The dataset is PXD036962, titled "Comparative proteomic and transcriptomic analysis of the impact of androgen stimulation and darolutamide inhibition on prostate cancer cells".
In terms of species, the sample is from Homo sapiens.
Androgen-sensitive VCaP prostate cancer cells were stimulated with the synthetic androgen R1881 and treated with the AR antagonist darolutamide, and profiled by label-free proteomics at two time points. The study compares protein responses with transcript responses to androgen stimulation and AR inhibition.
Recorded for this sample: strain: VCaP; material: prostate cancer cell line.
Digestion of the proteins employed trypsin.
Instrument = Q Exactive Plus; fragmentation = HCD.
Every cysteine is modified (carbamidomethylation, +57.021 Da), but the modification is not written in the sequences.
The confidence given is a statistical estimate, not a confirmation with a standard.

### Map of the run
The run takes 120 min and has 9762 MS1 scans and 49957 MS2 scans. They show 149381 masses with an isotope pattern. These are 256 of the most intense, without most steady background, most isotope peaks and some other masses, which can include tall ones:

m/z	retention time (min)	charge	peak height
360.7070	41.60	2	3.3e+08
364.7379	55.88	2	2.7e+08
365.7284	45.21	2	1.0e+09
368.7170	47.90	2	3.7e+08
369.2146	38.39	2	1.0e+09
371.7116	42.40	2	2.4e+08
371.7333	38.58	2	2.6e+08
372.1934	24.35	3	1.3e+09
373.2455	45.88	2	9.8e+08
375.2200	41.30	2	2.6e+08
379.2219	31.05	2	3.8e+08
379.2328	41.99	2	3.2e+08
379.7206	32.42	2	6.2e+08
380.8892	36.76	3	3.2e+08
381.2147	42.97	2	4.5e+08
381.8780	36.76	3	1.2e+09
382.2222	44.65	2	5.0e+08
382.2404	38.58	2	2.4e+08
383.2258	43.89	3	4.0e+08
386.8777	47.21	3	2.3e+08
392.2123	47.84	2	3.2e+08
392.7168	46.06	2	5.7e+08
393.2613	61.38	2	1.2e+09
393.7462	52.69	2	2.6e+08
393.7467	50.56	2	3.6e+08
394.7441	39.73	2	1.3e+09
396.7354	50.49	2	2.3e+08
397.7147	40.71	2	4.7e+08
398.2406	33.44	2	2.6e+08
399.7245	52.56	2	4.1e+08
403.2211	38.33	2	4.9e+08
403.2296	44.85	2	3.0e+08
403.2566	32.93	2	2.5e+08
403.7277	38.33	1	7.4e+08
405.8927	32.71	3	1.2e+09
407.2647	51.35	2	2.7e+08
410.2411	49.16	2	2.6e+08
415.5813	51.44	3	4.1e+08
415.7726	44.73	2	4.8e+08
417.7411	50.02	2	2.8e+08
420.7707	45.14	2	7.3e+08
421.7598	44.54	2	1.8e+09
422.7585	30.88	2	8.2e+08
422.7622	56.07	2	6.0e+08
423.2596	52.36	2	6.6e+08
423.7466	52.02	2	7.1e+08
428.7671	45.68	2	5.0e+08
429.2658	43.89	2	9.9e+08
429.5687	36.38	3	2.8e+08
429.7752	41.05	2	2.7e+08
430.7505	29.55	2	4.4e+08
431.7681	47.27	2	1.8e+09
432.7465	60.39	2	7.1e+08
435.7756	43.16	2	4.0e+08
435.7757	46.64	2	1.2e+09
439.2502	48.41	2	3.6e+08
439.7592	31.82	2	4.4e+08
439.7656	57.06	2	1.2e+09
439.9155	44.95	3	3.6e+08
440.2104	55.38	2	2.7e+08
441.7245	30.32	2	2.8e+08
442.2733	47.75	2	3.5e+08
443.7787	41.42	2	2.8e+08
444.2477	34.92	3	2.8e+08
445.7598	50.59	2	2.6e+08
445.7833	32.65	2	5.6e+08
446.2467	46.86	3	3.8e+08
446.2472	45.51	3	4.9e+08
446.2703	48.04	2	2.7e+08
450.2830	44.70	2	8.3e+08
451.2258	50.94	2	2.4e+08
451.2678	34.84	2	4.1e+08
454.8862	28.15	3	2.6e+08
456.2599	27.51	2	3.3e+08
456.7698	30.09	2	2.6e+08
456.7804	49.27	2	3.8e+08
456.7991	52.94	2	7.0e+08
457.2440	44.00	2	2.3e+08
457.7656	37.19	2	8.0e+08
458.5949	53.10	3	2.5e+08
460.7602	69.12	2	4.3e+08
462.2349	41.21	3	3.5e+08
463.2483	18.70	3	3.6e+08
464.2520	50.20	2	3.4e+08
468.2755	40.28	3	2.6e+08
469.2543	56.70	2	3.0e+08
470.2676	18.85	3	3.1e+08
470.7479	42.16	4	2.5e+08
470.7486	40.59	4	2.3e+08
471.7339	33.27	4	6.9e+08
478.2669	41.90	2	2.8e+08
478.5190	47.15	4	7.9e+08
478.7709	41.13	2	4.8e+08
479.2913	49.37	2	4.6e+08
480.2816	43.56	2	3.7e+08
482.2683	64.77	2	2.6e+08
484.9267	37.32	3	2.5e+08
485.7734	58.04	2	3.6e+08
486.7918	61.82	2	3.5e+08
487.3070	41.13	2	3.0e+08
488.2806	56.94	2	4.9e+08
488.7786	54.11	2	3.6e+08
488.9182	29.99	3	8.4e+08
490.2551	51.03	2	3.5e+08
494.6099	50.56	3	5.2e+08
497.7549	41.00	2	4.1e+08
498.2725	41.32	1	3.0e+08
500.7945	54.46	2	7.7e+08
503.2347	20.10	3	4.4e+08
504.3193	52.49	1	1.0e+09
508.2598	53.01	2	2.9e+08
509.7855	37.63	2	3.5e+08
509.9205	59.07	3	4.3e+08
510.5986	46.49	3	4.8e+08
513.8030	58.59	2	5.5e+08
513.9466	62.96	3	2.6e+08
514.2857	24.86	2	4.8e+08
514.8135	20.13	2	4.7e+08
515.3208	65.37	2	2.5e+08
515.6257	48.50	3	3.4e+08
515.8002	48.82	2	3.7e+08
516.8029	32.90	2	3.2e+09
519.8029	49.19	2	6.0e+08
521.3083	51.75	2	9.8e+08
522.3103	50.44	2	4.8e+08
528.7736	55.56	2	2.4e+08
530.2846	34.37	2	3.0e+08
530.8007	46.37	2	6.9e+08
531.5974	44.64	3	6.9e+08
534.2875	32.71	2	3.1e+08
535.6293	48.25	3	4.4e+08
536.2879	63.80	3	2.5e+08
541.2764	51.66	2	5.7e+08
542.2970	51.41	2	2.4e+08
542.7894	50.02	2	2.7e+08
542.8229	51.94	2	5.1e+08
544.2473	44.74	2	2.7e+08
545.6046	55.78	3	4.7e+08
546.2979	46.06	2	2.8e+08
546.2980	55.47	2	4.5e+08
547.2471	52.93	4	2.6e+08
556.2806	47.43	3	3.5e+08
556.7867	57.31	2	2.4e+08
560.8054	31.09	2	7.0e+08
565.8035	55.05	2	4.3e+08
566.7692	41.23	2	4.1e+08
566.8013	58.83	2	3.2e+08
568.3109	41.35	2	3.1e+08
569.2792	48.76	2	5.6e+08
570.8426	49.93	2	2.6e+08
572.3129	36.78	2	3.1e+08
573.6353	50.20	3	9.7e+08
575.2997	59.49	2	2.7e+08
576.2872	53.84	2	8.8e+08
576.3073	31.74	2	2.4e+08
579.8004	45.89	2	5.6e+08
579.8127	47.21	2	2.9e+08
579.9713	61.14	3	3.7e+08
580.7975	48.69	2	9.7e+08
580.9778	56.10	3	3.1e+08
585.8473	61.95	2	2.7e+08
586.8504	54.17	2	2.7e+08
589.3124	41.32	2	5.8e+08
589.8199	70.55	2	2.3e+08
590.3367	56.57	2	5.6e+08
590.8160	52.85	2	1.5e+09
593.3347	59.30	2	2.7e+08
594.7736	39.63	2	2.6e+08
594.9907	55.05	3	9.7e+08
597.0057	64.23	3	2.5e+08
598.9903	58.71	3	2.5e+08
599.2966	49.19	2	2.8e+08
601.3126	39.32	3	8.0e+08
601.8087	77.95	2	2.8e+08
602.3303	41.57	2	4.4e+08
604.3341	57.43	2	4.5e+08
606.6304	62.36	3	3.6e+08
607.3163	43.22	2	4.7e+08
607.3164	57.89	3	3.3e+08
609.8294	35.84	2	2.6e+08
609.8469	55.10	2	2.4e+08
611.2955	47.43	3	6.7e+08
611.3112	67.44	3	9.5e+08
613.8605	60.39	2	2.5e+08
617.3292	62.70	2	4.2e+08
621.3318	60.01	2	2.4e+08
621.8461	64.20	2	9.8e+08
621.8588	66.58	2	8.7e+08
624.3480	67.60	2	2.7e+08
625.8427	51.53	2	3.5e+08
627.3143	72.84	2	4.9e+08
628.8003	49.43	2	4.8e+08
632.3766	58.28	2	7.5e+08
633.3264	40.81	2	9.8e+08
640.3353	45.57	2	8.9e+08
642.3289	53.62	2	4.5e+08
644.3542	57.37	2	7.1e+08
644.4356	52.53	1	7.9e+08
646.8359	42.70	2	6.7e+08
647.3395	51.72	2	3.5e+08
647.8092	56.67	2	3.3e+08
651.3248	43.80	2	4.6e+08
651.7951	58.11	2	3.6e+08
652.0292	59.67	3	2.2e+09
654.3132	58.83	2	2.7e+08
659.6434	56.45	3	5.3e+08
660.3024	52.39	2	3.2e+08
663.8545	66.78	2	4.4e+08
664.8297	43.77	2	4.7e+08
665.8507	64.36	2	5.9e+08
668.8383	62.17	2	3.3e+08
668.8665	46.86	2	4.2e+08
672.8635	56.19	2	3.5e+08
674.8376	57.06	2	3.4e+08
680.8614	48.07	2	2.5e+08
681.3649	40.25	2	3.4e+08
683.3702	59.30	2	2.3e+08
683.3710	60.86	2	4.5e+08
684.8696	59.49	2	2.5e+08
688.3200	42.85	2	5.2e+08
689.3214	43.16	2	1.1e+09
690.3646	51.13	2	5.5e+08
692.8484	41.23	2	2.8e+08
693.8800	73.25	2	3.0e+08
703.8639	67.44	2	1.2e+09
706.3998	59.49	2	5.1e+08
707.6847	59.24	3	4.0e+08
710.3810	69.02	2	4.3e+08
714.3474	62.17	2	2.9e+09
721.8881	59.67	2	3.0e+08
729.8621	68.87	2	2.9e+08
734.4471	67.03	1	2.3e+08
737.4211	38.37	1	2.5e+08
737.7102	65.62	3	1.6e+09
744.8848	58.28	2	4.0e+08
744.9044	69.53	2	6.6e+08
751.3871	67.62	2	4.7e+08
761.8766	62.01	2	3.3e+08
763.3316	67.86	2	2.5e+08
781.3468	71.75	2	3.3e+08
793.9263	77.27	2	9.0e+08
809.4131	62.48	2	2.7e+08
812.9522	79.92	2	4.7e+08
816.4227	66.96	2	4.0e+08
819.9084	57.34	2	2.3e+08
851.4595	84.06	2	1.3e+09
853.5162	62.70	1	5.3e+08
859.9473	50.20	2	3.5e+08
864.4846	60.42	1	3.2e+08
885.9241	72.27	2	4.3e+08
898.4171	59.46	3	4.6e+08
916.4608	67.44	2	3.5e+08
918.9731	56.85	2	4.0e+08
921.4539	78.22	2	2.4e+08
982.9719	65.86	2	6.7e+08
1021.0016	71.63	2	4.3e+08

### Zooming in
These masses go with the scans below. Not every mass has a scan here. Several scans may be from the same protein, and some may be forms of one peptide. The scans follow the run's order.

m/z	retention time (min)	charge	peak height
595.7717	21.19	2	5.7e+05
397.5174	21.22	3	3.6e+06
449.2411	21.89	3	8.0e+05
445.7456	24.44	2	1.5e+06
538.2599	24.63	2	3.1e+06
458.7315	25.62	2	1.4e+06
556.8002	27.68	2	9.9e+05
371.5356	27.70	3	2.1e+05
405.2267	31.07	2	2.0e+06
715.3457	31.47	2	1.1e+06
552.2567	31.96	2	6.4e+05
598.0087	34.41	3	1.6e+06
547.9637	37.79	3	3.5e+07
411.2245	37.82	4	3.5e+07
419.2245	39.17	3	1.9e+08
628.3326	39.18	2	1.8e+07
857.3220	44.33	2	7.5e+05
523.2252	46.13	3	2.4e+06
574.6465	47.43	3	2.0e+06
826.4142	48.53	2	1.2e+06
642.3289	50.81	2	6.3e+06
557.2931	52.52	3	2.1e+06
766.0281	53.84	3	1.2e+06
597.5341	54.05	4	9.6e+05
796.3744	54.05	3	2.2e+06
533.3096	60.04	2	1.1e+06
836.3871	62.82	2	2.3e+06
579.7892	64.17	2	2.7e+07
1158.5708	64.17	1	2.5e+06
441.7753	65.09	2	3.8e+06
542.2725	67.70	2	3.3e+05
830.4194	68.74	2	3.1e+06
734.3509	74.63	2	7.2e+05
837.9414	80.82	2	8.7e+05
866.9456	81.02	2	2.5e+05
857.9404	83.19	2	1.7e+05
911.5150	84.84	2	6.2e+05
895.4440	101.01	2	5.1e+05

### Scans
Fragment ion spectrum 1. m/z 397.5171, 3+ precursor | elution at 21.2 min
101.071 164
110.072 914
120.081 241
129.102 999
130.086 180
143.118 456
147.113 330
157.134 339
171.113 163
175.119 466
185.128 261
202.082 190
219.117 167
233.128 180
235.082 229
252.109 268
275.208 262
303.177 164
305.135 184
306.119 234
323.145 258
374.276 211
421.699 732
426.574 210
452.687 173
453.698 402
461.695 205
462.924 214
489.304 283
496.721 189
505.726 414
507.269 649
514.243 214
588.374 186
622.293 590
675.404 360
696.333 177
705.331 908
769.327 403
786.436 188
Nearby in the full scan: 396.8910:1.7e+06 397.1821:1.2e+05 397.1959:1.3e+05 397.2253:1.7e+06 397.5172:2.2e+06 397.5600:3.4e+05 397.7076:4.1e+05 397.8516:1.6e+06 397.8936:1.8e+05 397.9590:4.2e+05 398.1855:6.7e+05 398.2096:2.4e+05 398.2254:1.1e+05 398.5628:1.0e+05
Best hit: VANHM(ox)DGFQR - 0.99
Assigned peaks:
* 175.119 = y1
* 303.177 = y2
* 507.269 = y4
* 622.293 = y5
* 769.327 = y6
* 453.698 = y7 2+
* 171.113 = b2
* 705.331 = y6-CH4SO
* 421.699 = y7-CH4SO 2+
* 143.118 = a2
* 323.145 = int. ANH
* 101.071 = immonium Q
* 110.072 = immonium H
* 120.081 = immonium F

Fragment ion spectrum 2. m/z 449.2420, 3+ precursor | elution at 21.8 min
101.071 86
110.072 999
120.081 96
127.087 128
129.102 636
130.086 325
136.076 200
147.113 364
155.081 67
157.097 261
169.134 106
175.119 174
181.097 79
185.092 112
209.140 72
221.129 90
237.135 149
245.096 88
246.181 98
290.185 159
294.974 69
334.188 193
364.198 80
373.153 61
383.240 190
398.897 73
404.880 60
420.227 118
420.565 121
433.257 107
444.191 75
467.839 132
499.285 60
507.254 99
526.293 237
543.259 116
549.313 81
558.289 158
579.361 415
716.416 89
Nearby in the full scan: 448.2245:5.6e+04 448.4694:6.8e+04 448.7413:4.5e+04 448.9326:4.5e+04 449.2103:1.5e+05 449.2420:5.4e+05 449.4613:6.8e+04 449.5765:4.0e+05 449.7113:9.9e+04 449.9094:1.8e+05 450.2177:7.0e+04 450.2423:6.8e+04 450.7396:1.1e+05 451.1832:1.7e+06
Best hit: SPM(ox)QAVHPVHVK - 0.99
Assigned peaks:
* 147.113 = y1
* 246.181 = y2
* 383.240 = y3
* 579.361 = y5
* 290.185 = y5 2+
* 716.416 = y6
* 420.227 = y11 3+
* 185.092 = b2
* 129.102 = y1-H2O
* 130.086 = y1-NH3
* 499.285 = y9-NH3 2+
* 157.097 = a2
* 209.140 = int. VH-CO
* 237.135 = int. VH
* 245.096 = int. PM(ox)
* 334.188 = int. VHP
* 373.153 = int. PM(ox)Q
* 433.257 = int. VHPV
* 444.191 = int. PM(ox)QA
* 543.259 = int. PM(ox)QAV
* 101.071 = immonium Q
* 110.072 = immonium H
* 420.565 = y11 3+ iso1

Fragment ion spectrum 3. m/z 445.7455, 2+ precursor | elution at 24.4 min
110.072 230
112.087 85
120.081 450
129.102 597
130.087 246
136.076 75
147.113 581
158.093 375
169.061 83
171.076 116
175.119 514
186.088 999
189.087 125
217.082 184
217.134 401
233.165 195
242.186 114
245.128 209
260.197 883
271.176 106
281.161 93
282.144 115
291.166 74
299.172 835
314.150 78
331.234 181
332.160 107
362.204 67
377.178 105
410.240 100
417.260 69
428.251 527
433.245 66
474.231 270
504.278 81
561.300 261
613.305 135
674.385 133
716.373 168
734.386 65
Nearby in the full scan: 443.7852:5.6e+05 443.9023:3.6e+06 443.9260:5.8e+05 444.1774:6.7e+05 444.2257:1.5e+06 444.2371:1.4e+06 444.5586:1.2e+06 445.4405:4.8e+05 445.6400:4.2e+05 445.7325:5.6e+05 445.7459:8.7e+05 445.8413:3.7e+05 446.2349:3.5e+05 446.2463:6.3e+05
Best hit: FIRPSDR - 0.90
Assigned peaks:
* 175.119 = y1
* 377.178 = y3
* 474.231 = y4
* 417.260 = b3
* 716.373 = b6
* 158.093 = y1-NH3
* 613.305 = y5-NH3
* 233.165 = a2
* 112.087 = immonium R-NH3
* 120.081 = immonium F

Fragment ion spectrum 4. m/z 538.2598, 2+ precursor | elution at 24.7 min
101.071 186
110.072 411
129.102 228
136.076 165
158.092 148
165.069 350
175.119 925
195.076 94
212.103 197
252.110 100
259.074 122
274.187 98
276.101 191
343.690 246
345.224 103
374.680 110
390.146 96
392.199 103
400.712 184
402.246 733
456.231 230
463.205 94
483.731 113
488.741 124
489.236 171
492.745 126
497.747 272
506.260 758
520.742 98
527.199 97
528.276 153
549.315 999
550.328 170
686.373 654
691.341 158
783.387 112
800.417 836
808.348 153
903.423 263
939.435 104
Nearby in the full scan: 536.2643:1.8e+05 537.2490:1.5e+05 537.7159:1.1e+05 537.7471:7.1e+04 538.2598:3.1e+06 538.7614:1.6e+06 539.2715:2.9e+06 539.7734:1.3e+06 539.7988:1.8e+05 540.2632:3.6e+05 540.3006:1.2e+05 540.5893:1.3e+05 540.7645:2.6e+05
Best hit: M(ox)QNHFGAVR - 0.99
Assigned peaks:
* 175.119 = y1
* 274.187 = y2
* 345.224 = y3
* 402.246 = y4
* 549.315 = y5
* 686.373 = y6
* 343.690 = y6 2+
* 800.417 = y7
* 400.712 = y7 2+
* 276.101 = b2
* 390.146 = b3
* 527.199 = b4
* 158.092 = y1-NH3
* 783.387 = y7-NH3
* 392.199 = y7-NH3 2+
* 456.231 = y8-NH3 2+
* 212.103 = b2-CH4SO
* 259.074 = b2-NH3
* 463.205 = b4-CH4SO
* 506.260 = precursor-CH4SO 2+
* 252.110 = int. NH
* 101.071 = immonium Q
* 110.072 = immonium H

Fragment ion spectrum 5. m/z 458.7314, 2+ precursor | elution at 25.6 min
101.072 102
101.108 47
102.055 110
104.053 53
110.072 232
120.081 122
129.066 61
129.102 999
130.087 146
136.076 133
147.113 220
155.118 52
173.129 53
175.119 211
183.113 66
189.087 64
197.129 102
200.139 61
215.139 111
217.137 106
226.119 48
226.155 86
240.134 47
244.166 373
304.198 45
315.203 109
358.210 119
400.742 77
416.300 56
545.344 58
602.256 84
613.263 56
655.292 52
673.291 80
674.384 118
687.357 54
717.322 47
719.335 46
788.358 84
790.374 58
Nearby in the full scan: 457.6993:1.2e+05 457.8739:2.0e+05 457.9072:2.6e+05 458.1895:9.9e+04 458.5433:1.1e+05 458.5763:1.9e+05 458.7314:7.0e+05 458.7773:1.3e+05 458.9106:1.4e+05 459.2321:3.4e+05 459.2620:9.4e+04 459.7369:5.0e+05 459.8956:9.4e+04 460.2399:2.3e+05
Best hit: KWGDDAPK - 0.99
Assigned peaks:
* 147.113 = y1
* 244.166 = y2
* 315.203 = y3
* 788.358 = y7
* 602.256 = b5
* 673.291 = b6
* 129.102 = y1-H2O
* 130.087 = y1-NH3
* 226.155 = y2-H2O
* 101.108 = a1

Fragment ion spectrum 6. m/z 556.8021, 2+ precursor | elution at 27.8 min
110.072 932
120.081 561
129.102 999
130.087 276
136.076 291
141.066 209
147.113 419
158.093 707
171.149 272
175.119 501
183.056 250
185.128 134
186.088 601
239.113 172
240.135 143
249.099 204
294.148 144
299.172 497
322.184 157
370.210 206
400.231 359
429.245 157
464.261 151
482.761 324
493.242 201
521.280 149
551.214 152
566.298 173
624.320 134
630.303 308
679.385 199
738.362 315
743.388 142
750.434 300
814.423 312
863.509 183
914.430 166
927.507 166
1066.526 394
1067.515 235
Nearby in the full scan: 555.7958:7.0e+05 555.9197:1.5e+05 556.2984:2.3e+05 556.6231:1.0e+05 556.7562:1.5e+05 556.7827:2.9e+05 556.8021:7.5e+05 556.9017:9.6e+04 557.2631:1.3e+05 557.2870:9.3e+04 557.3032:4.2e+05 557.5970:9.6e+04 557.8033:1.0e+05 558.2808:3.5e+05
Best hit: NALALHAQM(ox)K - 0.99
Assigned peaks:
* 147.113 = y1
* 294.148 = y2
* 493.242 = y4
* 630.303 = y5
* 743.388 = y6
* 814.423 = y7
* 927.507 = y8
* 464.261 = y8 2+
* 186.088 = b2
* 299.172 = b3
* 370.210 = b4
* 129.102 = y1-H2O
* 130.087 = y1-NH3
* 429.245 = y4-CH4SO
* 679.385 = y6-CH4SO
* 863.509 = y8-CH4SO
* 158.093 = a2
* 185.128 = int. AL
* 110.072 = immonium H

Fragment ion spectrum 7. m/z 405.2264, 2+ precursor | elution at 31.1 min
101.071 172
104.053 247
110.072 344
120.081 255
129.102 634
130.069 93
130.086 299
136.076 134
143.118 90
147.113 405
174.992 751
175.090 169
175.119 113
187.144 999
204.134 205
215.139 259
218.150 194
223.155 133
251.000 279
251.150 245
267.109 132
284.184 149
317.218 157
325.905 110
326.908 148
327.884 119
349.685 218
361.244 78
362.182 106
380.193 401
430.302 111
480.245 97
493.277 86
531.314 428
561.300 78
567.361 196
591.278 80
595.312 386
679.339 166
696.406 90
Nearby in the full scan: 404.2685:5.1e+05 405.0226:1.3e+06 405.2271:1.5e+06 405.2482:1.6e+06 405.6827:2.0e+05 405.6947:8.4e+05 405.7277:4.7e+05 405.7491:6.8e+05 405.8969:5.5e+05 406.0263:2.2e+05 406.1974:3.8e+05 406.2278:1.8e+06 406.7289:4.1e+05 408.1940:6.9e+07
Best hit: TLSM(ox)TLK - 0.90
Assigned peaks:
* 147.113 = y1
* 361.244 = y3
* 595.312 = y5
* 215.139 = b2
* 129.102 = y1-H2O
* 130.086 = y1-NH3
* 531.314 = y5-CH4SO
* 187.144 = a2
* 104.053 = immonium M
Probable second peptide in the scan: IEHLIGK (2+, m/z 405.25): y2 204.134, y3 317.218, b3 380.193, y4 430.302, b4 493.277, y5 567.361, y6 696.406

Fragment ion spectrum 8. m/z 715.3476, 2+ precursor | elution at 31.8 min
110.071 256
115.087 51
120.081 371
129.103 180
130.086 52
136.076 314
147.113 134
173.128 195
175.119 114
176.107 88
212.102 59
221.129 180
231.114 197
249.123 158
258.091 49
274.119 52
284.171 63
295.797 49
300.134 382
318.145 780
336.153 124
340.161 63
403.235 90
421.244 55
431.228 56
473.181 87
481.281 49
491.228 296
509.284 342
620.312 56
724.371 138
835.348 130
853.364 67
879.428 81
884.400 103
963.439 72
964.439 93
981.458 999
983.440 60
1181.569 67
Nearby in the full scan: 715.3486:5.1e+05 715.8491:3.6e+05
Best hit: FTSIPCSQPQHK - 0.99
Assigned peaks:
* 147.113 = y1
* 284.171 = y2
* 509.284 = y4
* 724.371 = y6
* 884.400 = y7
* 981.458 = y8
* 491.228 = y8 2+
* 1181.569 = y10
* 249.123 = b2
* 336.153 = b3
* 129.103 = y1-H2O
* 130.086 = y1-NH3
* 620.312 = y5-NH3
* 963.439 = y8-H2O
* 964.439 = y8-NH3
* 231.114 = b2-H2O
* 318.145 = b3-H2O
* 431.228 = b4-H2O
* 221.129 = a2
* 258.091 = int. PC
* 473.181 = int. PCSQ
* 110.071 = immonium H
* 120.081 = immonium F

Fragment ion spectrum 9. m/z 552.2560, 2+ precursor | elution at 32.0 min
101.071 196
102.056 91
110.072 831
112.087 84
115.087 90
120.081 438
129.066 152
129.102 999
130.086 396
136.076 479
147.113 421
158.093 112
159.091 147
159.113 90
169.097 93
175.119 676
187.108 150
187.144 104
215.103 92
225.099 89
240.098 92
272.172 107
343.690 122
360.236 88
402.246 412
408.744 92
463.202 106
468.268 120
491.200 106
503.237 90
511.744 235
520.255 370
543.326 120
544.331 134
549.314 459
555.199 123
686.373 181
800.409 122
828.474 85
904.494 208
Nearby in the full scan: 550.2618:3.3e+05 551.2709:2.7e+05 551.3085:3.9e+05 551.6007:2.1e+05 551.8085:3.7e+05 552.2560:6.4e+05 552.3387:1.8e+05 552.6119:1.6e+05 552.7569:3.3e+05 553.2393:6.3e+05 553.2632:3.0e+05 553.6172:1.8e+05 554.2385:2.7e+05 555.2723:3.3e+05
Against scan 4, this peptide measures about 27.99 Da heavier. The peaks in common include scan 4's y1, y4, y5, y6, y6 2+ and y7. Moved by the same mass: scan 4's b4 to 555.199.
Best hit: (fo)-M(ox)QNHFGAVR - 0.80
Assigned peaks:
* 175.119 = y1
* 402.246 = y4
* 549.314 = y5
* 686.373 = y6
* 343.690 = y6 2+
* 800.409 = y7
* 555.199 = b4
* 158.093 = y1-NH3
* 240.098 = b2-CH4SO
* 491.200 = b4-CH4SO
* 520.255 = precursor-CH4SO 2+
* 101.071 = immonium Q
* 110.072 = immonium H
* 112.087 = immonium R-NH3
* 120.081 = immonium F

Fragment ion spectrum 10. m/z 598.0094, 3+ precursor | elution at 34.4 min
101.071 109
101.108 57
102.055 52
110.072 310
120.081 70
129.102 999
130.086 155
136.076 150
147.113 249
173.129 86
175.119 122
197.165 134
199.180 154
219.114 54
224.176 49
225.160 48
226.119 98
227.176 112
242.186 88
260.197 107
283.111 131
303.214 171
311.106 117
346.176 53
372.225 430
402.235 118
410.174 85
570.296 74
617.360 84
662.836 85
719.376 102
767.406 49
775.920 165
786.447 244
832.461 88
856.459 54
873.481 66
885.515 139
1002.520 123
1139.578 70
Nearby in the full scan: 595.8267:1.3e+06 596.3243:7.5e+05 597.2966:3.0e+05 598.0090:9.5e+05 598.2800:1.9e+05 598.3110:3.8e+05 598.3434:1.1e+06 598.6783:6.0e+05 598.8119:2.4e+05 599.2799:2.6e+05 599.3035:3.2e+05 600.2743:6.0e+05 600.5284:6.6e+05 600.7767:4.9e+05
Best hit: KLLINAHEQQTQQLK - 0.99
Assigned peaks:
* 147.113 = y1
* 260.197 = y2
* 617.360 = y5
* 873.481 = y7
* 1002.520 = y8
* 1139.578 = y9
* 570.296 = y9 2+
* 662.836 = y11 2+
* 719.376 = y12 2+
* 775.920 = y13 2+
* 832.461 = y14 2+
* 242.186 = b2
* 129.102 = y1-H2O
* 130.086 = y1-NH3
* 856.459 = y7-NH3
* 767.406 = y13-NH3 2+
* 224.176 = b2-H2O
* 225.160 = b2-NH3
* 101.108 = a1
* 101.071 = immonium Q
* 102.055 = immonium E
* 110.072 = immonium H

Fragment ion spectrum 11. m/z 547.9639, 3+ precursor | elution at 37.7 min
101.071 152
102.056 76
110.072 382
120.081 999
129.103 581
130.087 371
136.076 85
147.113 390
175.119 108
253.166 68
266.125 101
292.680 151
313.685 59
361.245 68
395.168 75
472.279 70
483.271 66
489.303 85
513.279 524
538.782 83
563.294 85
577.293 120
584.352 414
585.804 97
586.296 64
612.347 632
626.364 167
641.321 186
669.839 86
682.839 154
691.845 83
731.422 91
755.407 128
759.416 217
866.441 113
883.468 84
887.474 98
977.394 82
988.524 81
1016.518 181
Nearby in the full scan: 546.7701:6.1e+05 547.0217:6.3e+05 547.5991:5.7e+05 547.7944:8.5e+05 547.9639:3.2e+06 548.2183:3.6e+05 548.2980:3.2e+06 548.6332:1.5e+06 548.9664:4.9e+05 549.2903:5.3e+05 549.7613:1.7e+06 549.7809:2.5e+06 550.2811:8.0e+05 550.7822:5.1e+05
Best hit: LRENVFQEHQTLK - 0.99
Assigned peaks:
* 147.113 = y1
* 361.245 = y3
* 489.303 = y4
* 626.364 = y5
* 313.685 = y5 2+
* 755.407 = y6
* 883.468 = y7
* 513.279 = b4
* 612.347 = b5
* 759.416 = b6
* 887.474 = b7
* 1016.518 = b8
* 577.293 = b9 2+
* 641.321 = b10 2+
* 691.845 = b11 2+
* 129.103 = y1-H2O
* 130.087 = y1-NH3
* 472.279 = y4-NH3
* 866.441 = y7-NH3
* 253.166 = b2-NH3
* 682.839 = b11-H2O 2+
* 584.352 = a5
* 731.422 = a6
* 988.524 = a8
* 266.125 = int. HQ
* 395.168 = int. QEH
* 101.071 = immonium Q
* 102.056 = immonium E
* 110.072 = immonium H
* 120.081 = immonium F

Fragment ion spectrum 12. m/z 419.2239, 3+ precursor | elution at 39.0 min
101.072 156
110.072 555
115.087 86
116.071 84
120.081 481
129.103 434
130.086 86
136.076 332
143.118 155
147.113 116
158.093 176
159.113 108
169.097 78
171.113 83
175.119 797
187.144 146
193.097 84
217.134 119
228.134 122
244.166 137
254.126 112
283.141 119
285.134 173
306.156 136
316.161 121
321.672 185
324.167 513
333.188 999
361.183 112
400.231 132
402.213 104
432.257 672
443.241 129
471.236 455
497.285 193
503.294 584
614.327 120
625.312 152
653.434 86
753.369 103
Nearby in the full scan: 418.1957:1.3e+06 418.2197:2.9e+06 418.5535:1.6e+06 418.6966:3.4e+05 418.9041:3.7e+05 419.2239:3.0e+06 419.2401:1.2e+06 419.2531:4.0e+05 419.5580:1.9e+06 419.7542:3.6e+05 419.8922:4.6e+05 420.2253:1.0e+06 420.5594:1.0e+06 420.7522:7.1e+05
Best hit: SVHFPGQAVGTR - 0.99
Assigned peaks:
* 175.119 = y1
* 333.188 = y3
* 432.257 = y4
* 503.294 = y5
* 324.167 = b3
* 471.236 = b4
* 625.312 = b6
* 753.369 = b7
* 158.093 = y1-NH3
* 316.161 = y3-NH3
* 614.327 = y6-NH3
* 169.097 = b2-H2O
* 306.156 = b3-H2O
* 159.113 = a2
* 443.241 = a4
* 143.118 = int. AV-CO
* 171.113 = int. AV
* 228.134 = int. AVG
* 283.141 = int. PGQ
* 285.134 = int. HF
* 101.072 = immonium Q
* 110.072 = immonium H
* 120.081 = immonium F

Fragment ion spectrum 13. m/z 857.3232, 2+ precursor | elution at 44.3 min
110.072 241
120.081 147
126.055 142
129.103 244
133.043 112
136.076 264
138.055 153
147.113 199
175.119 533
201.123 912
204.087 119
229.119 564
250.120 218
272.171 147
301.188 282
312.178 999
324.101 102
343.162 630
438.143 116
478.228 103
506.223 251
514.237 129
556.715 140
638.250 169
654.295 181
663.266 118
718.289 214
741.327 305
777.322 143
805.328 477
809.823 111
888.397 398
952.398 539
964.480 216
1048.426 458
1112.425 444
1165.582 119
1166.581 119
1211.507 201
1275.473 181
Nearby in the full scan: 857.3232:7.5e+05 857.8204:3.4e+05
Best hit: no confident match

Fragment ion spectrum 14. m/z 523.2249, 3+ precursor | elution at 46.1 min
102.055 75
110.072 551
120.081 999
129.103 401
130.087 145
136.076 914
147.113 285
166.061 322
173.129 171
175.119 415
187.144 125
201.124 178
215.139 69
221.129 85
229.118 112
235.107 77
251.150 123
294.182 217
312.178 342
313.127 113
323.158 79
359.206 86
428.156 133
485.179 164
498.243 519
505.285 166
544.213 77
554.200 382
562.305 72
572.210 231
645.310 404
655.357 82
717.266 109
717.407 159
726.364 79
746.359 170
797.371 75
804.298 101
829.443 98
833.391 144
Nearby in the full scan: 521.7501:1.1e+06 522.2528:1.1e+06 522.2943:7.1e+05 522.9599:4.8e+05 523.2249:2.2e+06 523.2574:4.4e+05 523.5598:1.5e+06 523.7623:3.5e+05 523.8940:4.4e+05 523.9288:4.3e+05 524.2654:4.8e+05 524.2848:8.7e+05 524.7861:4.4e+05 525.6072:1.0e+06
Best hit: (fo)-HFDGSYSTFGEHR - 0.90
Assigned peaks:
* 175.119 = y1
* 312.178 = y2
* 498.243 = y4
* 645.310 = y5
* 323.158 = y5 2+
* 746.359 = y6
* 833.391 = y7
* 166.061 = b1
* 313.127 = b2
* 428.156 = b3
* 485.179 = b4
* 572.210 = b5
* 554.200 = b5-H2O
* 717.266 = b6-H2O
* 804.298 = b7-H2O
* 544.213 = a5
* 102.055 = immonium E
* 110.072 = immonium H
* 120.081 = immonium F
* 136.076 = immonium Y

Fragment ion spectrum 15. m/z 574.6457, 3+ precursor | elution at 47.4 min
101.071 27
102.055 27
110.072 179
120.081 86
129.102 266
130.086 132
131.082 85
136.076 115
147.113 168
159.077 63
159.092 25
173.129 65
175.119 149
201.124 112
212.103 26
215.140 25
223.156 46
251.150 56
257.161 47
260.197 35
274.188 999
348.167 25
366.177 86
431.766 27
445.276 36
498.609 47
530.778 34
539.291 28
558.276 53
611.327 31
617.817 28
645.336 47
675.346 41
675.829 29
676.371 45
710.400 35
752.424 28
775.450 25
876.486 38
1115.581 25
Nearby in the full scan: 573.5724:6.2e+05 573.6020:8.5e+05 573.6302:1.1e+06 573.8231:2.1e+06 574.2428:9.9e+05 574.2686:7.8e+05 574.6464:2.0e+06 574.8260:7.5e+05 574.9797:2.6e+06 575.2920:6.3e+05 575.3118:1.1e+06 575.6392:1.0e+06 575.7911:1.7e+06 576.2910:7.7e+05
Best hit: DIHIKPEHYSELIK - 0.90
Assigned peaks:
* 147.113 = y1
* 260.197 = y2
* 752.424 = y6
* 1115.581 = y9
* 498.609 = y12 3+
* 366.177 = b3
* 129.102 = y1-H2O
* 130.086 = y1-NH3
* 348.167 = b3-H2O
* 201.124 = a2
* 102.055 = immonium E
* 110.072 = immonium H
* 136.076 = immonium Y

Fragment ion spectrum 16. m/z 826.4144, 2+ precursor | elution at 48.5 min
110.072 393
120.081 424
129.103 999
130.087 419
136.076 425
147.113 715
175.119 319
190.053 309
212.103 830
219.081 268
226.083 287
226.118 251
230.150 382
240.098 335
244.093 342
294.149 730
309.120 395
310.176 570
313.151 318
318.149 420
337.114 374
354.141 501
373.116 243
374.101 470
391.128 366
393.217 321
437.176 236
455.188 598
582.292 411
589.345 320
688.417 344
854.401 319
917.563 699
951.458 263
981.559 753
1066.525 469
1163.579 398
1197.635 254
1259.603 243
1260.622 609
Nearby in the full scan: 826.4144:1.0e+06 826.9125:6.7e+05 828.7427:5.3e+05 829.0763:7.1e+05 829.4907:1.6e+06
Best hit: (fo)-NPNTSEPQHLLVM(ox)K - 0.85
Assigned peaks:
* 147.113 = y1
* 294.149 = y2
* 393.217 = y3
* 981.559 = y8
* 1197.635 = y10
* 240.098 = b2
* 354.141 = b3
* 455.188 = b4
* 1259.603 = b11
* 129.103 = y1-H2O
* 130.087 = y1-NH3
* 230.150 = y2-CH4SO
* 917.563 = y8-CH4SO
* 337.114 = b3-NH3
* 437.176 = b4-H2O
* 212.103 = a2
* 313.151 = int. PNT
* 589.345 = int. PQHLL
* 688.417 = int. PQHLLV
* 110.072 = immonium H

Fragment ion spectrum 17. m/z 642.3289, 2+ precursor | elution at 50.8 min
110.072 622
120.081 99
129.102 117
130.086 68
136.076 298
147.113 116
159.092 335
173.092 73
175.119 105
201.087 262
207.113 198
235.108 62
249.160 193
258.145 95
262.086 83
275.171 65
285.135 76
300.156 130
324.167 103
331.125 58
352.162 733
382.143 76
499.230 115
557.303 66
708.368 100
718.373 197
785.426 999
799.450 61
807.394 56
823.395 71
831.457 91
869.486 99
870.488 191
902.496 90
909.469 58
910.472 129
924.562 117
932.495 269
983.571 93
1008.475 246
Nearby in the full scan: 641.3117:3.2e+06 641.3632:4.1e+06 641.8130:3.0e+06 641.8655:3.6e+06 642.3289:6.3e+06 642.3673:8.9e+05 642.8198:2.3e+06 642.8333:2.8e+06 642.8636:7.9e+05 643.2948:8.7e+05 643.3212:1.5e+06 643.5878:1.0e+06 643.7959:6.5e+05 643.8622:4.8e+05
Best hit: (fo)-SVHFPGQAVGTR - 0.25; else S(fo)VHFPGQAVGTR - 0.10
Assigned peaks for the leading candidate:
* 175.119 = y1
* 785.426 = y8
* 932.495 = y9
* 352.162 = b3
* 499.230 = b4
* 324.167 = a3
* 258.145 = int. VGT
* 285.135 = int. HF
* 110.072 = immonium H
* 120.081 = immonium F

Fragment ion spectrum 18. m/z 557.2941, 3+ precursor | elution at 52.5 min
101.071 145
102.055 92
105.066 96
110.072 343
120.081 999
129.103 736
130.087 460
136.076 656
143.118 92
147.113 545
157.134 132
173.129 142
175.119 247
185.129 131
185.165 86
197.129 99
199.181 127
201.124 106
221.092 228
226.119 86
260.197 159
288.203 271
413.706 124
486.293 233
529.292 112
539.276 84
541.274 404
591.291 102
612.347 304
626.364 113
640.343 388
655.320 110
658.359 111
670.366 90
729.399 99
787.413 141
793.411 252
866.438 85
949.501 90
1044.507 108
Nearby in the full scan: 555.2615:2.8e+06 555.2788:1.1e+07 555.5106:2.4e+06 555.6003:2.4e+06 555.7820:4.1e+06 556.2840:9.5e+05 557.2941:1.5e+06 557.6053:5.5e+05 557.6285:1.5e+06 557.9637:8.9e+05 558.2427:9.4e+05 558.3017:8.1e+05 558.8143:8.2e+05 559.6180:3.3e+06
Compared with scan 11, this peptide measures about 27.99 Da heavier. The peaks in common include scan 11's y1 and y5. Shifted by that mass, divided by the ion's charge: that scan's b4 to 541.274, b5 to 640.343, b6 to 787.413, b8 to 1044.507, b9 2+ to 591.291.
Best hit: (fo)-LRENVFQEHQTLK - 0.75
Assigned peaks:
* 147.113 = y1
* 260.197 = y2
* 626.364 = y5
* 541.274 = b4
* 640.343 = b5
* 787.413 = b6
* 1044.507 = b8
* 591.291 = b9 2+
* 655.320 = b10 2+
* 129.103 = y1-H2O
* 130.087 = y1-NH3
* 866.438 = y7-NH3
* 612.347 = a5
* 101.071 = immonium Q
* 102.055 = immonium E
* 110.072 = immonium H
* 120.081 = immonium F

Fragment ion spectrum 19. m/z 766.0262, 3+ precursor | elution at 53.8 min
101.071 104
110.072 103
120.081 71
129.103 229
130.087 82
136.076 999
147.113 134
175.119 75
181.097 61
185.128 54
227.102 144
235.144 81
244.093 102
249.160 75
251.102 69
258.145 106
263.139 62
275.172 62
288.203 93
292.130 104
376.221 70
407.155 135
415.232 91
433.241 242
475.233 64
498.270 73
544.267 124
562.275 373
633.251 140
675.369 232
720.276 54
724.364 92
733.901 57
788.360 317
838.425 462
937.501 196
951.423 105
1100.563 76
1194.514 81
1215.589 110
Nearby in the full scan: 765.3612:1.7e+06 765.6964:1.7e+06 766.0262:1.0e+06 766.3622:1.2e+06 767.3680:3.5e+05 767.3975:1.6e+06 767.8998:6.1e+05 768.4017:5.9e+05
Best hit: KM(ox)QASPEYQDYVYLEGTQK selected as M+2 - 0.95
Assigned peaks:
* 147.113 = y1
* 275.172 = y2
* 376.221 = y3
* 433.241 = y4
* 675.369 = y6
* 838.425 = y7
* 937.501 = y8
* 1100.563 = y9
* 1215.589 = y10
* 475.233 = b4
* 788.360 = b7
* 951.423 = b8
* 1194.514 = b10
* 129.103 = y1-H2O
* 130.087 = y1-NH3
* 258.145 = y2-NH3
* 415.232 = y4-H2O
* 544.267 = y5-H2O
* 498.270 = b5-CH4SO
* 724.364 = b7-CH4SO
* 227.102 = int. PE
* 235.144 = int. YV-CO
* 244.093 = int. QD
* 263.139 = int. YV
* 292.130 = int. YQ
* 407.155 = int. YQD
* 633.251 = int. PEYQD
* 101.071 = immonium Q
* 136.076 = immonium Y

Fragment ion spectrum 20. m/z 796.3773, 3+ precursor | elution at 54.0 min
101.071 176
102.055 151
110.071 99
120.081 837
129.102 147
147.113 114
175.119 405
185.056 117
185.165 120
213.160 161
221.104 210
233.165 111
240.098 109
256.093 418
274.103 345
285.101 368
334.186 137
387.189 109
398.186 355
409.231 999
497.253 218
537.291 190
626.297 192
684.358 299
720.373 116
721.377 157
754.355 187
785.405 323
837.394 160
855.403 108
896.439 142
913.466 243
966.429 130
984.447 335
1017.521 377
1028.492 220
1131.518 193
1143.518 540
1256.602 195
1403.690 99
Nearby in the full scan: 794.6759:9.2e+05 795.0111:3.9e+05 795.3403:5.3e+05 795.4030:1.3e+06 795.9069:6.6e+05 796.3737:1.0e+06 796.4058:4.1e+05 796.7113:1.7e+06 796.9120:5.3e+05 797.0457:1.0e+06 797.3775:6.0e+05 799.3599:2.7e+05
Best hit: M(ox)HIVEQTEFIDDQTFQPHR - 0.99
Assigned peaks:
* 175.119 = y1
* 409.231 = y3
* 537.291 = y4
* 684.358 = y5
* 785.405 = y6
* 913.466 = y7
* 1028.492 = y8
* 1143.518 = y9
* 1256.602 = y10
* 285.101 = b2
* 398.186 = b3
* 497.253 = b4
* 626.297 = b5
* 754.355 = b6
* 855.403 = b7
* 984.447 = b8
* 1131.518 = b9
* 896.439 = y7-NH3
* 221.104 = b2-CH4SO
* 334.186 = b3-CH4SO
* 837.394 = b7-H2O
* 966.429 = b8-H2O
* 185.165 = int. IV-CO
* 213.160 = int. IV
* 101.071 = immonium Q
* 102.055 = immonium E
* 110.071 = immonium H
* 120.081 = immonium F

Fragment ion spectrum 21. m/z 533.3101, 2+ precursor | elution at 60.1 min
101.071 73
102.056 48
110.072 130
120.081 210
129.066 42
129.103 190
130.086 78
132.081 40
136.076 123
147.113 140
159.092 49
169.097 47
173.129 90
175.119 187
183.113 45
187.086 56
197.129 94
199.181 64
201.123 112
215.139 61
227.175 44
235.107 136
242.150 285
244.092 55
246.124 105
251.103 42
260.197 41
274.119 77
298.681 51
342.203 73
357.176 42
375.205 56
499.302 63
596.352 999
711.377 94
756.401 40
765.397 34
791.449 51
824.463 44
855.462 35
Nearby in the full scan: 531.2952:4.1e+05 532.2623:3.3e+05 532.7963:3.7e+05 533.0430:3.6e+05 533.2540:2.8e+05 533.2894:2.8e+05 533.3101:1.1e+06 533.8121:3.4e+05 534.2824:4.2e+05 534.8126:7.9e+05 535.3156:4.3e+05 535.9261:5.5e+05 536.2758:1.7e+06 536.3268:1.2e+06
Best hit: GALLDPGPLGR - 0.99
Assigned peaks:
* 175.119 = y1
* 499.302 = y5
* 596.352 = y6
* 298.681 = y6 2+
* 711.377 = y7
* 824.463 = y8
* 129.066 = b2
* 242.150 = b3
* 101.071 = a2
* 199.181 = int. LL-CO
* 227.175 = int. LL
* 342.203 = int. LLD

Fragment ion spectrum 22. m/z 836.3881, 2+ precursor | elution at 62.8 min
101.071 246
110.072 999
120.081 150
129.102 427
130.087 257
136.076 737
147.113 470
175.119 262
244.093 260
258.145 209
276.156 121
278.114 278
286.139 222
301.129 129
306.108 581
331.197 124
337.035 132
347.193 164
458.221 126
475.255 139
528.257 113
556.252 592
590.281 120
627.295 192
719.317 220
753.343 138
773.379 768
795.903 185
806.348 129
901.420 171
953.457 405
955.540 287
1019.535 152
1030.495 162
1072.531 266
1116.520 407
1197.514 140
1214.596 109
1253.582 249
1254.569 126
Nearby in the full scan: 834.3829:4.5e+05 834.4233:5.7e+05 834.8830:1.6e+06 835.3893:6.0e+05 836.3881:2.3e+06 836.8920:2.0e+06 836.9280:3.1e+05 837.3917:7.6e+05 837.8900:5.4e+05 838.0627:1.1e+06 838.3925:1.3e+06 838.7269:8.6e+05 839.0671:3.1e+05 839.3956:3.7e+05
Best hit: (fo)-NYLHYSLYDQAEK - 0.90
Assigned peaks:
* 147.113 = y1
* 276.156 = y2
* 347.193 = y3
* 475.255 = y4
* 590.281 = y5
* 753.343 = y6
* 953.457 = y8
* 1116.520 = y9
* 1253.582 = y10
* 627.295 = y10 2+
* 306.108 = b2
* 556.252 = b4
* 719.317 = b5
* 806.348 = b6
* 1197.514 = b9
* 129.102 = y1-H2O
* 130.087 = y1-NH3
* 258.145 = y2-H2O
* 458.221 = y4-NH3
* 901.420 = b7-H2O
* 278.114 = a2
* 528.257 = a4
* 244.093 = int. DQ
* 301.129 = int. HY
* 101.071 = immonium Q
* 110.072 = immonium H
* 136.076 = immonium Y

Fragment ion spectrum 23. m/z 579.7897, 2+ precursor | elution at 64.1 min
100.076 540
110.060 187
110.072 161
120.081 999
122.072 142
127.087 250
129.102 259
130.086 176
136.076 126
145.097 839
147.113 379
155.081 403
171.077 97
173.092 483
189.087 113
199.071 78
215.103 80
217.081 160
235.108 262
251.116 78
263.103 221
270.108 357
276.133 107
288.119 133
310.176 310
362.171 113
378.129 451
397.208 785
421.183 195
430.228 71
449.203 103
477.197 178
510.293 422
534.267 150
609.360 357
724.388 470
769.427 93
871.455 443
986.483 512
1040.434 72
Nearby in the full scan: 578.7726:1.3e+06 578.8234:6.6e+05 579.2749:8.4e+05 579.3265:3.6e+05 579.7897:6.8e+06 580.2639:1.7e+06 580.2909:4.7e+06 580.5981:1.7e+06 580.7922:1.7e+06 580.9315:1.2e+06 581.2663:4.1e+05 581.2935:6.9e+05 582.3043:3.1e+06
Best hit: ATDFDVLSYK - 0.99
Assigned peaks:
* 147.113 = y1
* 310.176 = y2
* 397.208 = y3
* 510.293 = y4
* 609.360 = y5
* 724.388 = y6
* 871.455 = y7
* 986.483 = y8
* 173.092 = b2
* 288.119 = b3
* 129.102 = y1-H2O
* 130.086 = y1-NH3
* 155.081 = b2-H2O
* 270.108 = b3-H2O
* 145.097 = a2
* 189.087 = int. TD-CO
* 199.071 = int. TD-H2O
* 215.103 = int. DV
* 217.081 = int. TD
* 235.108 = int. DF-CO
* 263.103 = int. DF
* 362.171 = int. FDV
* 378.129 = int. DFD
* 477.197 = int. DFDV
* 120.081 = immonium F
* 136.076 = immonium Y

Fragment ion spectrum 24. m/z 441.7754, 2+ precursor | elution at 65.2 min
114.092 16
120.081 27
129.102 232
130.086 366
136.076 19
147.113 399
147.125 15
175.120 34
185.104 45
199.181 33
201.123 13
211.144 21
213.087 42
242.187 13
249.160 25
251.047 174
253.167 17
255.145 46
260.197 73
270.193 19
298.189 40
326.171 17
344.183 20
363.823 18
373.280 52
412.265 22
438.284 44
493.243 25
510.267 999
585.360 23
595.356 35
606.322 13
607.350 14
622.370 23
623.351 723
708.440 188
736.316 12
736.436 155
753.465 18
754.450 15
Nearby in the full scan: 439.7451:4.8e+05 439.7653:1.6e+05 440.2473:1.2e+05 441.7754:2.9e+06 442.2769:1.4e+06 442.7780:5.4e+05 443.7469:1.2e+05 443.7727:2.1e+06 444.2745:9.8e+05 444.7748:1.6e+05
Best hit: (fo)-RLPDLIK - 0.85
Assigned peaks:
* 147.113 = y1
* 260.197 = y2
* 373.280 = y3
* 585.360 = y5
* 185.104 = b1
* 298.189 = b2
* 510.267 = b4
* 623.351 = b5
* 736.436 = b6
* 129.102 = y1-H2O
* 130.086 = y1-NH3
* 242.187 = y2-H2O
* 493.243 = b4-NH3
* 606.322 = b5-NH3
* 270.193 = a2
* 595.356 = a5
* 708.440 = a6
* 211.144 = int. LP
* 213.087 = int. PD
* 326.171 = int. LPD

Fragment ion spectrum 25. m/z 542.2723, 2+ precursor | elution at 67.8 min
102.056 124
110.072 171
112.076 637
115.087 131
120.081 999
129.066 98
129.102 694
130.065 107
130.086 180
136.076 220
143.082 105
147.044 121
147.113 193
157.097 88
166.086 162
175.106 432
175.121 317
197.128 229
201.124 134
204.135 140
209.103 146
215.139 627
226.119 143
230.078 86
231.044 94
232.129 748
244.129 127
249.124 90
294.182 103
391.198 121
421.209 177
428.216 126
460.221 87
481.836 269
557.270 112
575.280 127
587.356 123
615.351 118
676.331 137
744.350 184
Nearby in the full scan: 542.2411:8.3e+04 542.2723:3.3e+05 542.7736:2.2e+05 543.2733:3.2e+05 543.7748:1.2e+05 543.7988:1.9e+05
Best hit: unassigned

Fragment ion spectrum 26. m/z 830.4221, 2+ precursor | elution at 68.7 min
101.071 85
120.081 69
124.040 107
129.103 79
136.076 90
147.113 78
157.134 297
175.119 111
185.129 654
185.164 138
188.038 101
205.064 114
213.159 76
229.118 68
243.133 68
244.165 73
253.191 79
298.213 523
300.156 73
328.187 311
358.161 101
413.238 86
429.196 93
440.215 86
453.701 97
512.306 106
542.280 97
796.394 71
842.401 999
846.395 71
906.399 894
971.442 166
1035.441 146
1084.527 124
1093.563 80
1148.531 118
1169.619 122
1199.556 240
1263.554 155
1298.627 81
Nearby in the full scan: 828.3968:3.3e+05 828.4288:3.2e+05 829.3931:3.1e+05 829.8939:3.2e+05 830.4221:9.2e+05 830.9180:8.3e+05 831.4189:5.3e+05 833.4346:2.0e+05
Best hit: AILVDLEPGTM(ox)DS(fo)VR - 0.55; else AILVDLEPGT(fo)M(ox)DSVR - 0.25
Assigned peaks for the leading candidate:
* 175.119 = y1
* 906.399 = y8
* 453.701 = y8 2+
* 1035.441 = y9
* 1148.531 = y10
* 1263.554 = y11
* 185.129 = b2
* 298.213 = b3
* 512.306 = b5
* 842.401 = y8-CH4SO
* 971.442 = y9-CH4SO
* 1084.527 = y10-CH4SO
* 1199.556 = y11-CH4SO
* 1298.627 = y12-CH4SO
* 157.134 = a2
* 185.164 = int. LV-CO
* 213.159 = int. LV
* 229.118 = int. DL
* 243.133 = int. LE
* 328.187 = int. LVD
* 358.161 = int. DLE

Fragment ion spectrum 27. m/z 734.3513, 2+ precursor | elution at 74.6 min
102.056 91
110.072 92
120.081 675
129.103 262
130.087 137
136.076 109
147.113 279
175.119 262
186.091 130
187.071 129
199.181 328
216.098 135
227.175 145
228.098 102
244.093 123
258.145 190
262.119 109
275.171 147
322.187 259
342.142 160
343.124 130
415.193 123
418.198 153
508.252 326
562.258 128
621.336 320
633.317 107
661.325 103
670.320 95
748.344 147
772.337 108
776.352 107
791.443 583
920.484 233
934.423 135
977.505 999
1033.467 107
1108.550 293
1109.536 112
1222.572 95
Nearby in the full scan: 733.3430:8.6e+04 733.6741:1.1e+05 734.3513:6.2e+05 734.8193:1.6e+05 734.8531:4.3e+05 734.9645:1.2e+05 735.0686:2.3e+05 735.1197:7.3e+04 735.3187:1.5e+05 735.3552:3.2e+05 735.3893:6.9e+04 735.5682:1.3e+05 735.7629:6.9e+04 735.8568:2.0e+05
Best hit: SGTNMGEGLLGEFR - 0.99
Assigned peaks:
* 175.119 = y1
* 322.187 = y2
* 508.252 = y4
* 621.336 = y5
* 791.443 = y7
* 920.484 = y8
* 977.505 = y9
* 1108.550 = y10
* 228.098 = b3-H2O
* 342.142 = b4-H2O
* 343.124 = b4-NH3
* 187.071 = int. GE
* 199.181 = int. LL-CO
* 216.098 = int. TN
* 227.175 = int. LL
* 244.093 = int. GEG
* 102.056 = immonium E
* 120.081 = immonium F

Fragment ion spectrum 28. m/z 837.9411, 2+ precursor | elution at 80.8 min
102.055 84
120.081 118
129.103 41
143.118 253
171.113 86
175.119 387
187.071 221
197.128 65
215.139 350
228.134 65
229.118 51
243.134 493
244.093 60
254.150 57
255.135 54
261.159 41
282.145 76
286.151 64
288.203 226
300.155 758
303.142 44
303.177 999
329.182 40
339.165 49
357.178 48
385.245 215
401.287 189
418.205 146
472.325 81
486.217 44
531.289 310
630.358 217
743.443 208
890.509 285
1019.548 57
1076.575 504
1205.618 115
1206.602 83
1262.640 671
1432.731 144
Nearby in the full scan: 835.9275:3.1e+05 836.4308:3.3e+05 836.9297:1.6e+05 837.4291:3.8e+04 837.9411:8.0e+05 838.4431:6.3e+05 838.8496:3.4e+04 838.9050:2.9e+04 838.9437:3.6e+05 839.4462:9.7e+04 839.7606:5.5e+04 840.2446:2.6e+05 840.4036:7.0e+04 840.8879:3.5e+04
Best hit: LEGIGEGEFLVLDQR - 0.99
Assigned peaks:
* 175.119 = y1
* 303.177 = y2
* 418.205 = y3
* 531.289 = y4
* 630.358 = y5
* 743.443 = y6
* 890.509 = y7
* 1019.548 = y8
* 1076.575 = y9
* 1205.618 = y10
* 1262.640 = y11
* 243.134 = b2
* 300.155 = b3
* 286.151 = y2-NH3
* 282.145 = b3-H2O
* 215.139 = a2
* 143.118 = int. GI-CO
* 171.113 = int. GI
* 187.071 = int. EG
* 228.134 = int. GIG
* 229.118 = int. LD
* 244.093 = int. DQ
* 261.159 = int. FL
* 357.178 = int. LDQ
* 102.055 = immonium E
* 120.081 = immonium F

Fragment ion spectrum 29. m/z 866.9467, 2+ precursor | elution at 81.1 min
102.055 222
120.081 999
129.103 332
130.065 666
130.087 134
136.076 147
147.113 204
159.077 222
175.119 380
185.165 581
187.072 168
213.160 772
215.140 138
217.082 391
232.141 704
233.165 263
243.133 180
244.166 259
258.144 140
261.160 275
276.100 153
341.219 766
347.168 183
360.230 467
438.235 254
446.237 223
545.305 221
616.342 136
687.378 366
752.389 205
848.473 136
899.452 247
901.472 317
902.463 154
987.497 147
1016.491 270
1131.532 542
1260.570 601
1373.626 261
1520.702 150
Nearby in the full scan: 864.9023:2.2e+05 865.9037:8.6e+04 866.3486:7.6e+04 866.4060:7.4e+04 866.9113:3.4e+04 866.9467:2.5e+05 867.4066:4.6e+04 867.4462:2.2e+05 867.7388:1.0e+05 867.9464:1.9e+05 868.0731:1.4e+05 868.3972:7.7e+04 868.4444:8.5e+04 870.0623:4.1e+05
Best hit: VIFLEDDDVAAVVDGR - 0.99
Assigned peaks:
* 175.119 = y1
* 232.141 = y2
* 347.168 = y3
* 446.237 = y4
* 545.305 = y5
* 616.342 = y6
* 687.378 = y7
* 901.472 = y9
* 1016.491 = y10
* 1131.532 = y11
* 1260.570 = y12
* 213.160 = b2
* 360.230 = b3
* 185.165 = a2
* 215.140 = int. LE-CO
* 233.165 = int. IF-CO
* 243.133 = int. LE
* 261.160 = int. IF
* 341.219 = int. VAAV
* 102.055 = immonium E
* 120.081 = immonium F

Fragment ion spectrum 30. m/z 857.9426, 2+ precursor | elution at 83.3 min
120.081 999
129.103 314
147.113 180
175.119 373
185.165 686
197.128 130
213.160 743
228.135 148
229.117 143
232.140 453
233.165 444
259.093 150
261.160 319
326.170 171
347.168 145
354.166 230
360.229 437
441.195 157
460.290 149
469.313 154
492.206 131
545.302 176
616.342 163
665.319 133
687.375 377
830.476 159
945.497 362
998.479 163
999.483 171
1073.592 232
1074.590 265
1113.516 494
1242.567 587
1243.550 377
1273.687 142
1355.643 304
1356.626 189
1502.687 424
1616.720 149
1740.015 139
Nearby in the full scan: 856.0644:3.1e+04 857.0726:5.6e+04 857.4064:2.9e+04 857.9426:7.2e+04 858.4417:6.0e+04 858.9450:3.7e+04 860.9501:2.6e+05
Best hit: VIFLEDD(-h2o)DVAAVVDGR - 0.45; else VIFLEDDD(-h2o)VAAVVDGR - 0.45
Assigned peaks for the leading candidate:
* 175.119 = y1
* 232.140 = y2
* 347.168 = y3
* 545.302 = y5
* 616.342 = y6
* 687.375 = y7
* 998.479 = y10
* 1113.516 = y11
* 1242.567 = y12
* 1355.643 = y13
* 213.160 = b2
* 360.229 = b3
* 185.165 = a2
* 233.165 = int. IF-CO
* 261.160 = int. IF
* 120.081 = immonium F
* 999.483 = y10 iso1

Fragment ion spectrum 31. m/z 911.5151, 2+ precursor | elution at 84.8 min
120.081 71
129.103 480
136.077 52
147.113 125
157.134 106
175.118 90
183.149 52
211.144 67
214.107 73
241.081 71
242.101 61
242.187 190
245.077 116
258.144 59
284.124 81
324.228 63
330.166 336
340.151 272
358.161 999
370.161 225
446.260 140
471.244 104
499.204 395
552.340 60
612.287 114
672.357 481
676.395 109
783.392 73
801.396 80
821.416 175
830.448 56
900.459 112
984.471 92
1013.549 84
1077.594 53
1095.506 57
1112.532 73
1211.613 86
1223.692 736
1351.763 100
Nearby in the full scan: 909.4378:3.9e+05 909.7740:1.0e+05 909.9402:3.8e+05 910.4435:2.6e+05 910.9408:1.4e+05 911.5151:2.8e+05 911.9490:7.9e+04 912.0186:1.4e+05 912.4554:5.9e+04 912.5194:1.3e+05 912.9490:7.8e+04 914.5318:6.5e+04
Best hit: (fo)-DTIIKPLLVEPEGLEK - 0.75; else DT(fo)IIKPLLVEPEGLEK - 0.10
Assigned peaks for the leading candidate:
* 147.113 = y1
* 446.260 = y4
* 672.357 = y6
* 801.396 = y7
* 900.459 = y8
* 1013.549 = y9
* 1223.692 = y11
* 676.395 = y12 2+
* 245.077 = b2
* 358.161 = b3
* 471.244 = b4
* 129.103 = y1-H2O
* 258.144 = y2-H2O
* 783.392 = y7-H2O
* 340.151 = b3-H2O
* 330.166 = a3
* 183.149 = int. PL-CO
* 211.144 = int. PL
* 242.187 = int. IK
* 284.124 = int. PEG
* 324.228 = int. PLL
* 552.340 = int. PLLVE

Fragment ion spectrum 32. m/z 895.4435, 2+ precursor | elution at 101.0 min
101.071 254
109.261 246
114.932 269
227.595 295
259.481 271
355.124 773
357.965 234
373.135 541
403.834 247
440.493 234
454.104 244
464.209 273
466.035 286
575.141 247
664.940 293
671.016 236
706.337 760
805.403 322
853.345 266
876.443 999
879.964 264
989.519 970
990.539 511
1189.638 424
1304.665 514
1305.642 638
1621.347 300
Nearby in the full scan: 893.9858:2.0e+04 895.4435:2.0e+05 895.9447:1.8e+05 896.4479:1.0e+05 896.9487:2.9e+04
Best hit: EDQLDTVLAVLEDSSR - 0.99
Assigned peaks:
* 464.209 = y4
* 706.337 = y6
* 805.403 = y7
* 876.443 = y8
* 989.519 = y9
* 1189.638 = y11
* 1304.665 = y12
* 373.135 = b3
* 355.124 = b3-H2O
* 101.071 = immonium Q

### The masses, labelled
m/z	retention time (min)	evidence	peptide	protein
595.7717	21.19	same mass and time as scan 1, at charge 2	VANHM(ox)DGFQR	SACM1L
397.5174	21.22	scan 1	VANHM(ox)DGFQR	SACM1L
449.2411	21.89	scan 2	SPM(ox)QAVHPVHVK	FOXP1
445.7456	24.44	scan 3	FIRPSDR	ARHGAP35 (or a close relative)
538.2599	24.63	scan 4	M(ox)QNHFGAVR	NUP54
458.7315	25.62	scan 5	KWGDDAPK	INTS4
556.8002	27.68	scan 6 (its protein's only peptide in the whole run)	NALALHAQM(ox)K	KANSL2 (rests on one peptide)
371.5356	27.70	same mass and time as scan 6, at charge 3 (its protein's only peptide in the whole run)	NALALHAQM(ox)K	KANSL2 (rests on one peptide)
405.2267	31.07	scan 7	TLSM(ox)TLK	VPS52
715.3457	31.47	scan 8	FTSIPCSQPQHK	ARHGAP35
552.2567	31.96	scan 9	(fo)-M(ox)QNHFGAVR (uncertain)	NUP54, if the peptide is right
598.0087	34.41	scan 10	KLLINAHEQQTQQLK	PLCB4
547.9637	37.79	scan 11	LRENVFQEHQTLK	CTTN
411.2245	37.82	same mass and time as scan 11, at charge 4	LRENVFQEHQTLK	CTTN
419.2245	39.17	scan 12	SVHFPGQAVGTR	GFPT1
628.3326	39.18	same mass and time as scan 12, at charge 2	SVHFPGQAVGTR	GFPT1
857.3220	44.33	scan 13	unassigned	-
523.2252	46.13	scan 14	(fo)-HFDGSYSTFGEHR	A2M of Bos taurus, a contaminant
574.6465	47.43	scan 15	DIHIKPEHYSELIK	TRMT10A
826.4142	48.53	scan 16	(fo)-NPNTSEPQHLLVM(ox)K	ATP1A1
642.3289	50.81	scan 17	(fo)-SVHFPGQAVGTR (only a guess)	GFPT1, if the peptide is right
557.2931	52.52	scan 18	(fo)-LRENVFQEHQTLK (uncertain)	CTTN, if the peptide is right
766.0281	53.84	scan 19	KM(ox)QASPEYQDYVYLEGTQK selected as M+2	ARHGAP35
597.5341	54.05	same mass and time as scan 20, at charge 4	M(ox)HIVEQTEFIDDQTFQPHR	ARHGAP35
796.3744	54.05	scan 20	M(ox)HIVEQTEFIDDQTFQPHR	ARHGAP35
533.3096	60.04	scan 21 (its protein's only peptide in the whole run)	GALLDPGPLGR	IRX4 (rests on one peptide)
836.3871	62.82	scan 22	(fo)-NYLHYSLYDQAEK	PSMD3
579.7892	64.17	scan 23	ATDFDVLSYK	SACM1L
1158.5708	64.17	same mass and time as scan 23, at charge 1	ATDFDVLSYK	SACM1L
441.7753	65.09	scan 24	(fo)-RLPDLIK	GFPT1
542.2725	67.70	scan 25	unassigned	-
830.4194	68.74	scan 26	AILVDLEPGTM(ox)DS(fo)VR (site uncertain)	TUBB (or a close relative)
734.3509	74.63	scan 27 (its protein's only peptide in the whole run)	SGTNMGEGLLGEFR	DGKE (rests on one peptide)
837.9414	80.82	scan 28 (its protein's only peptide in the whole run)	LEGIGEGEFLVLDQR	NRSN2 (rests on one peptide)
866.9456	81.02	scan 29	VIFLEDDDVAAVVDGR	GFPT1
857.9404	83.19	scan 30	VIFLEDD(-h2o)DVAAVVDGR (site uncertain)	GFPT1
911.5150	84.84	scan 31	(fo)-DTIIKPLLVEPEGLEK (site uncertain)	A2M of Bos taurus, a contaminant
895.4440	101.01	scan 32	EDQLDTVLAVLEDSSR	INTS4

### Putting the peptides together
- Scans 1 and 23: 2 peptides of Phosphatidylinositol-3-phosphatase SAC1 (SACM1L, Q9NTJ5). These scans cover residues 92-101 and 281-290 of its 587 residues.
- Scans 3, 8, 19 and 20: 4 peptides of Rho GTPase-activating protein 35 (ARHGAP35, Q9NRY4). These scans cover residues 91-109, 298-316, 578-584 and 919-930 of its 1499 residues. 1 of the peptides could also come from a close relative.
- Scans 5 and 32: 2 peptides of Integrator complex subunit 4 (INTS4, Q96HW7). These scans cover residues 353-360 and 446-461 of its 963 residues.
- Scans 12, 24, 29 and 30: 3 peptides of Glutamine--fructose-6-phosphate aminotransferase [isomerizing] 1 (GFPT1, Q06210). These scans cover residues 191-202, 291-306 and 530-536 of its 699 residues. Scan 17 may belong here too.
- Scans 14 and 31: 2 peptides of Alpha-2-macroglobulin (A2M, Q7SIH1, Bos taurus), a common contaminant. These scans cover residues 898-913 and 1057-1069 of its 1510 residues.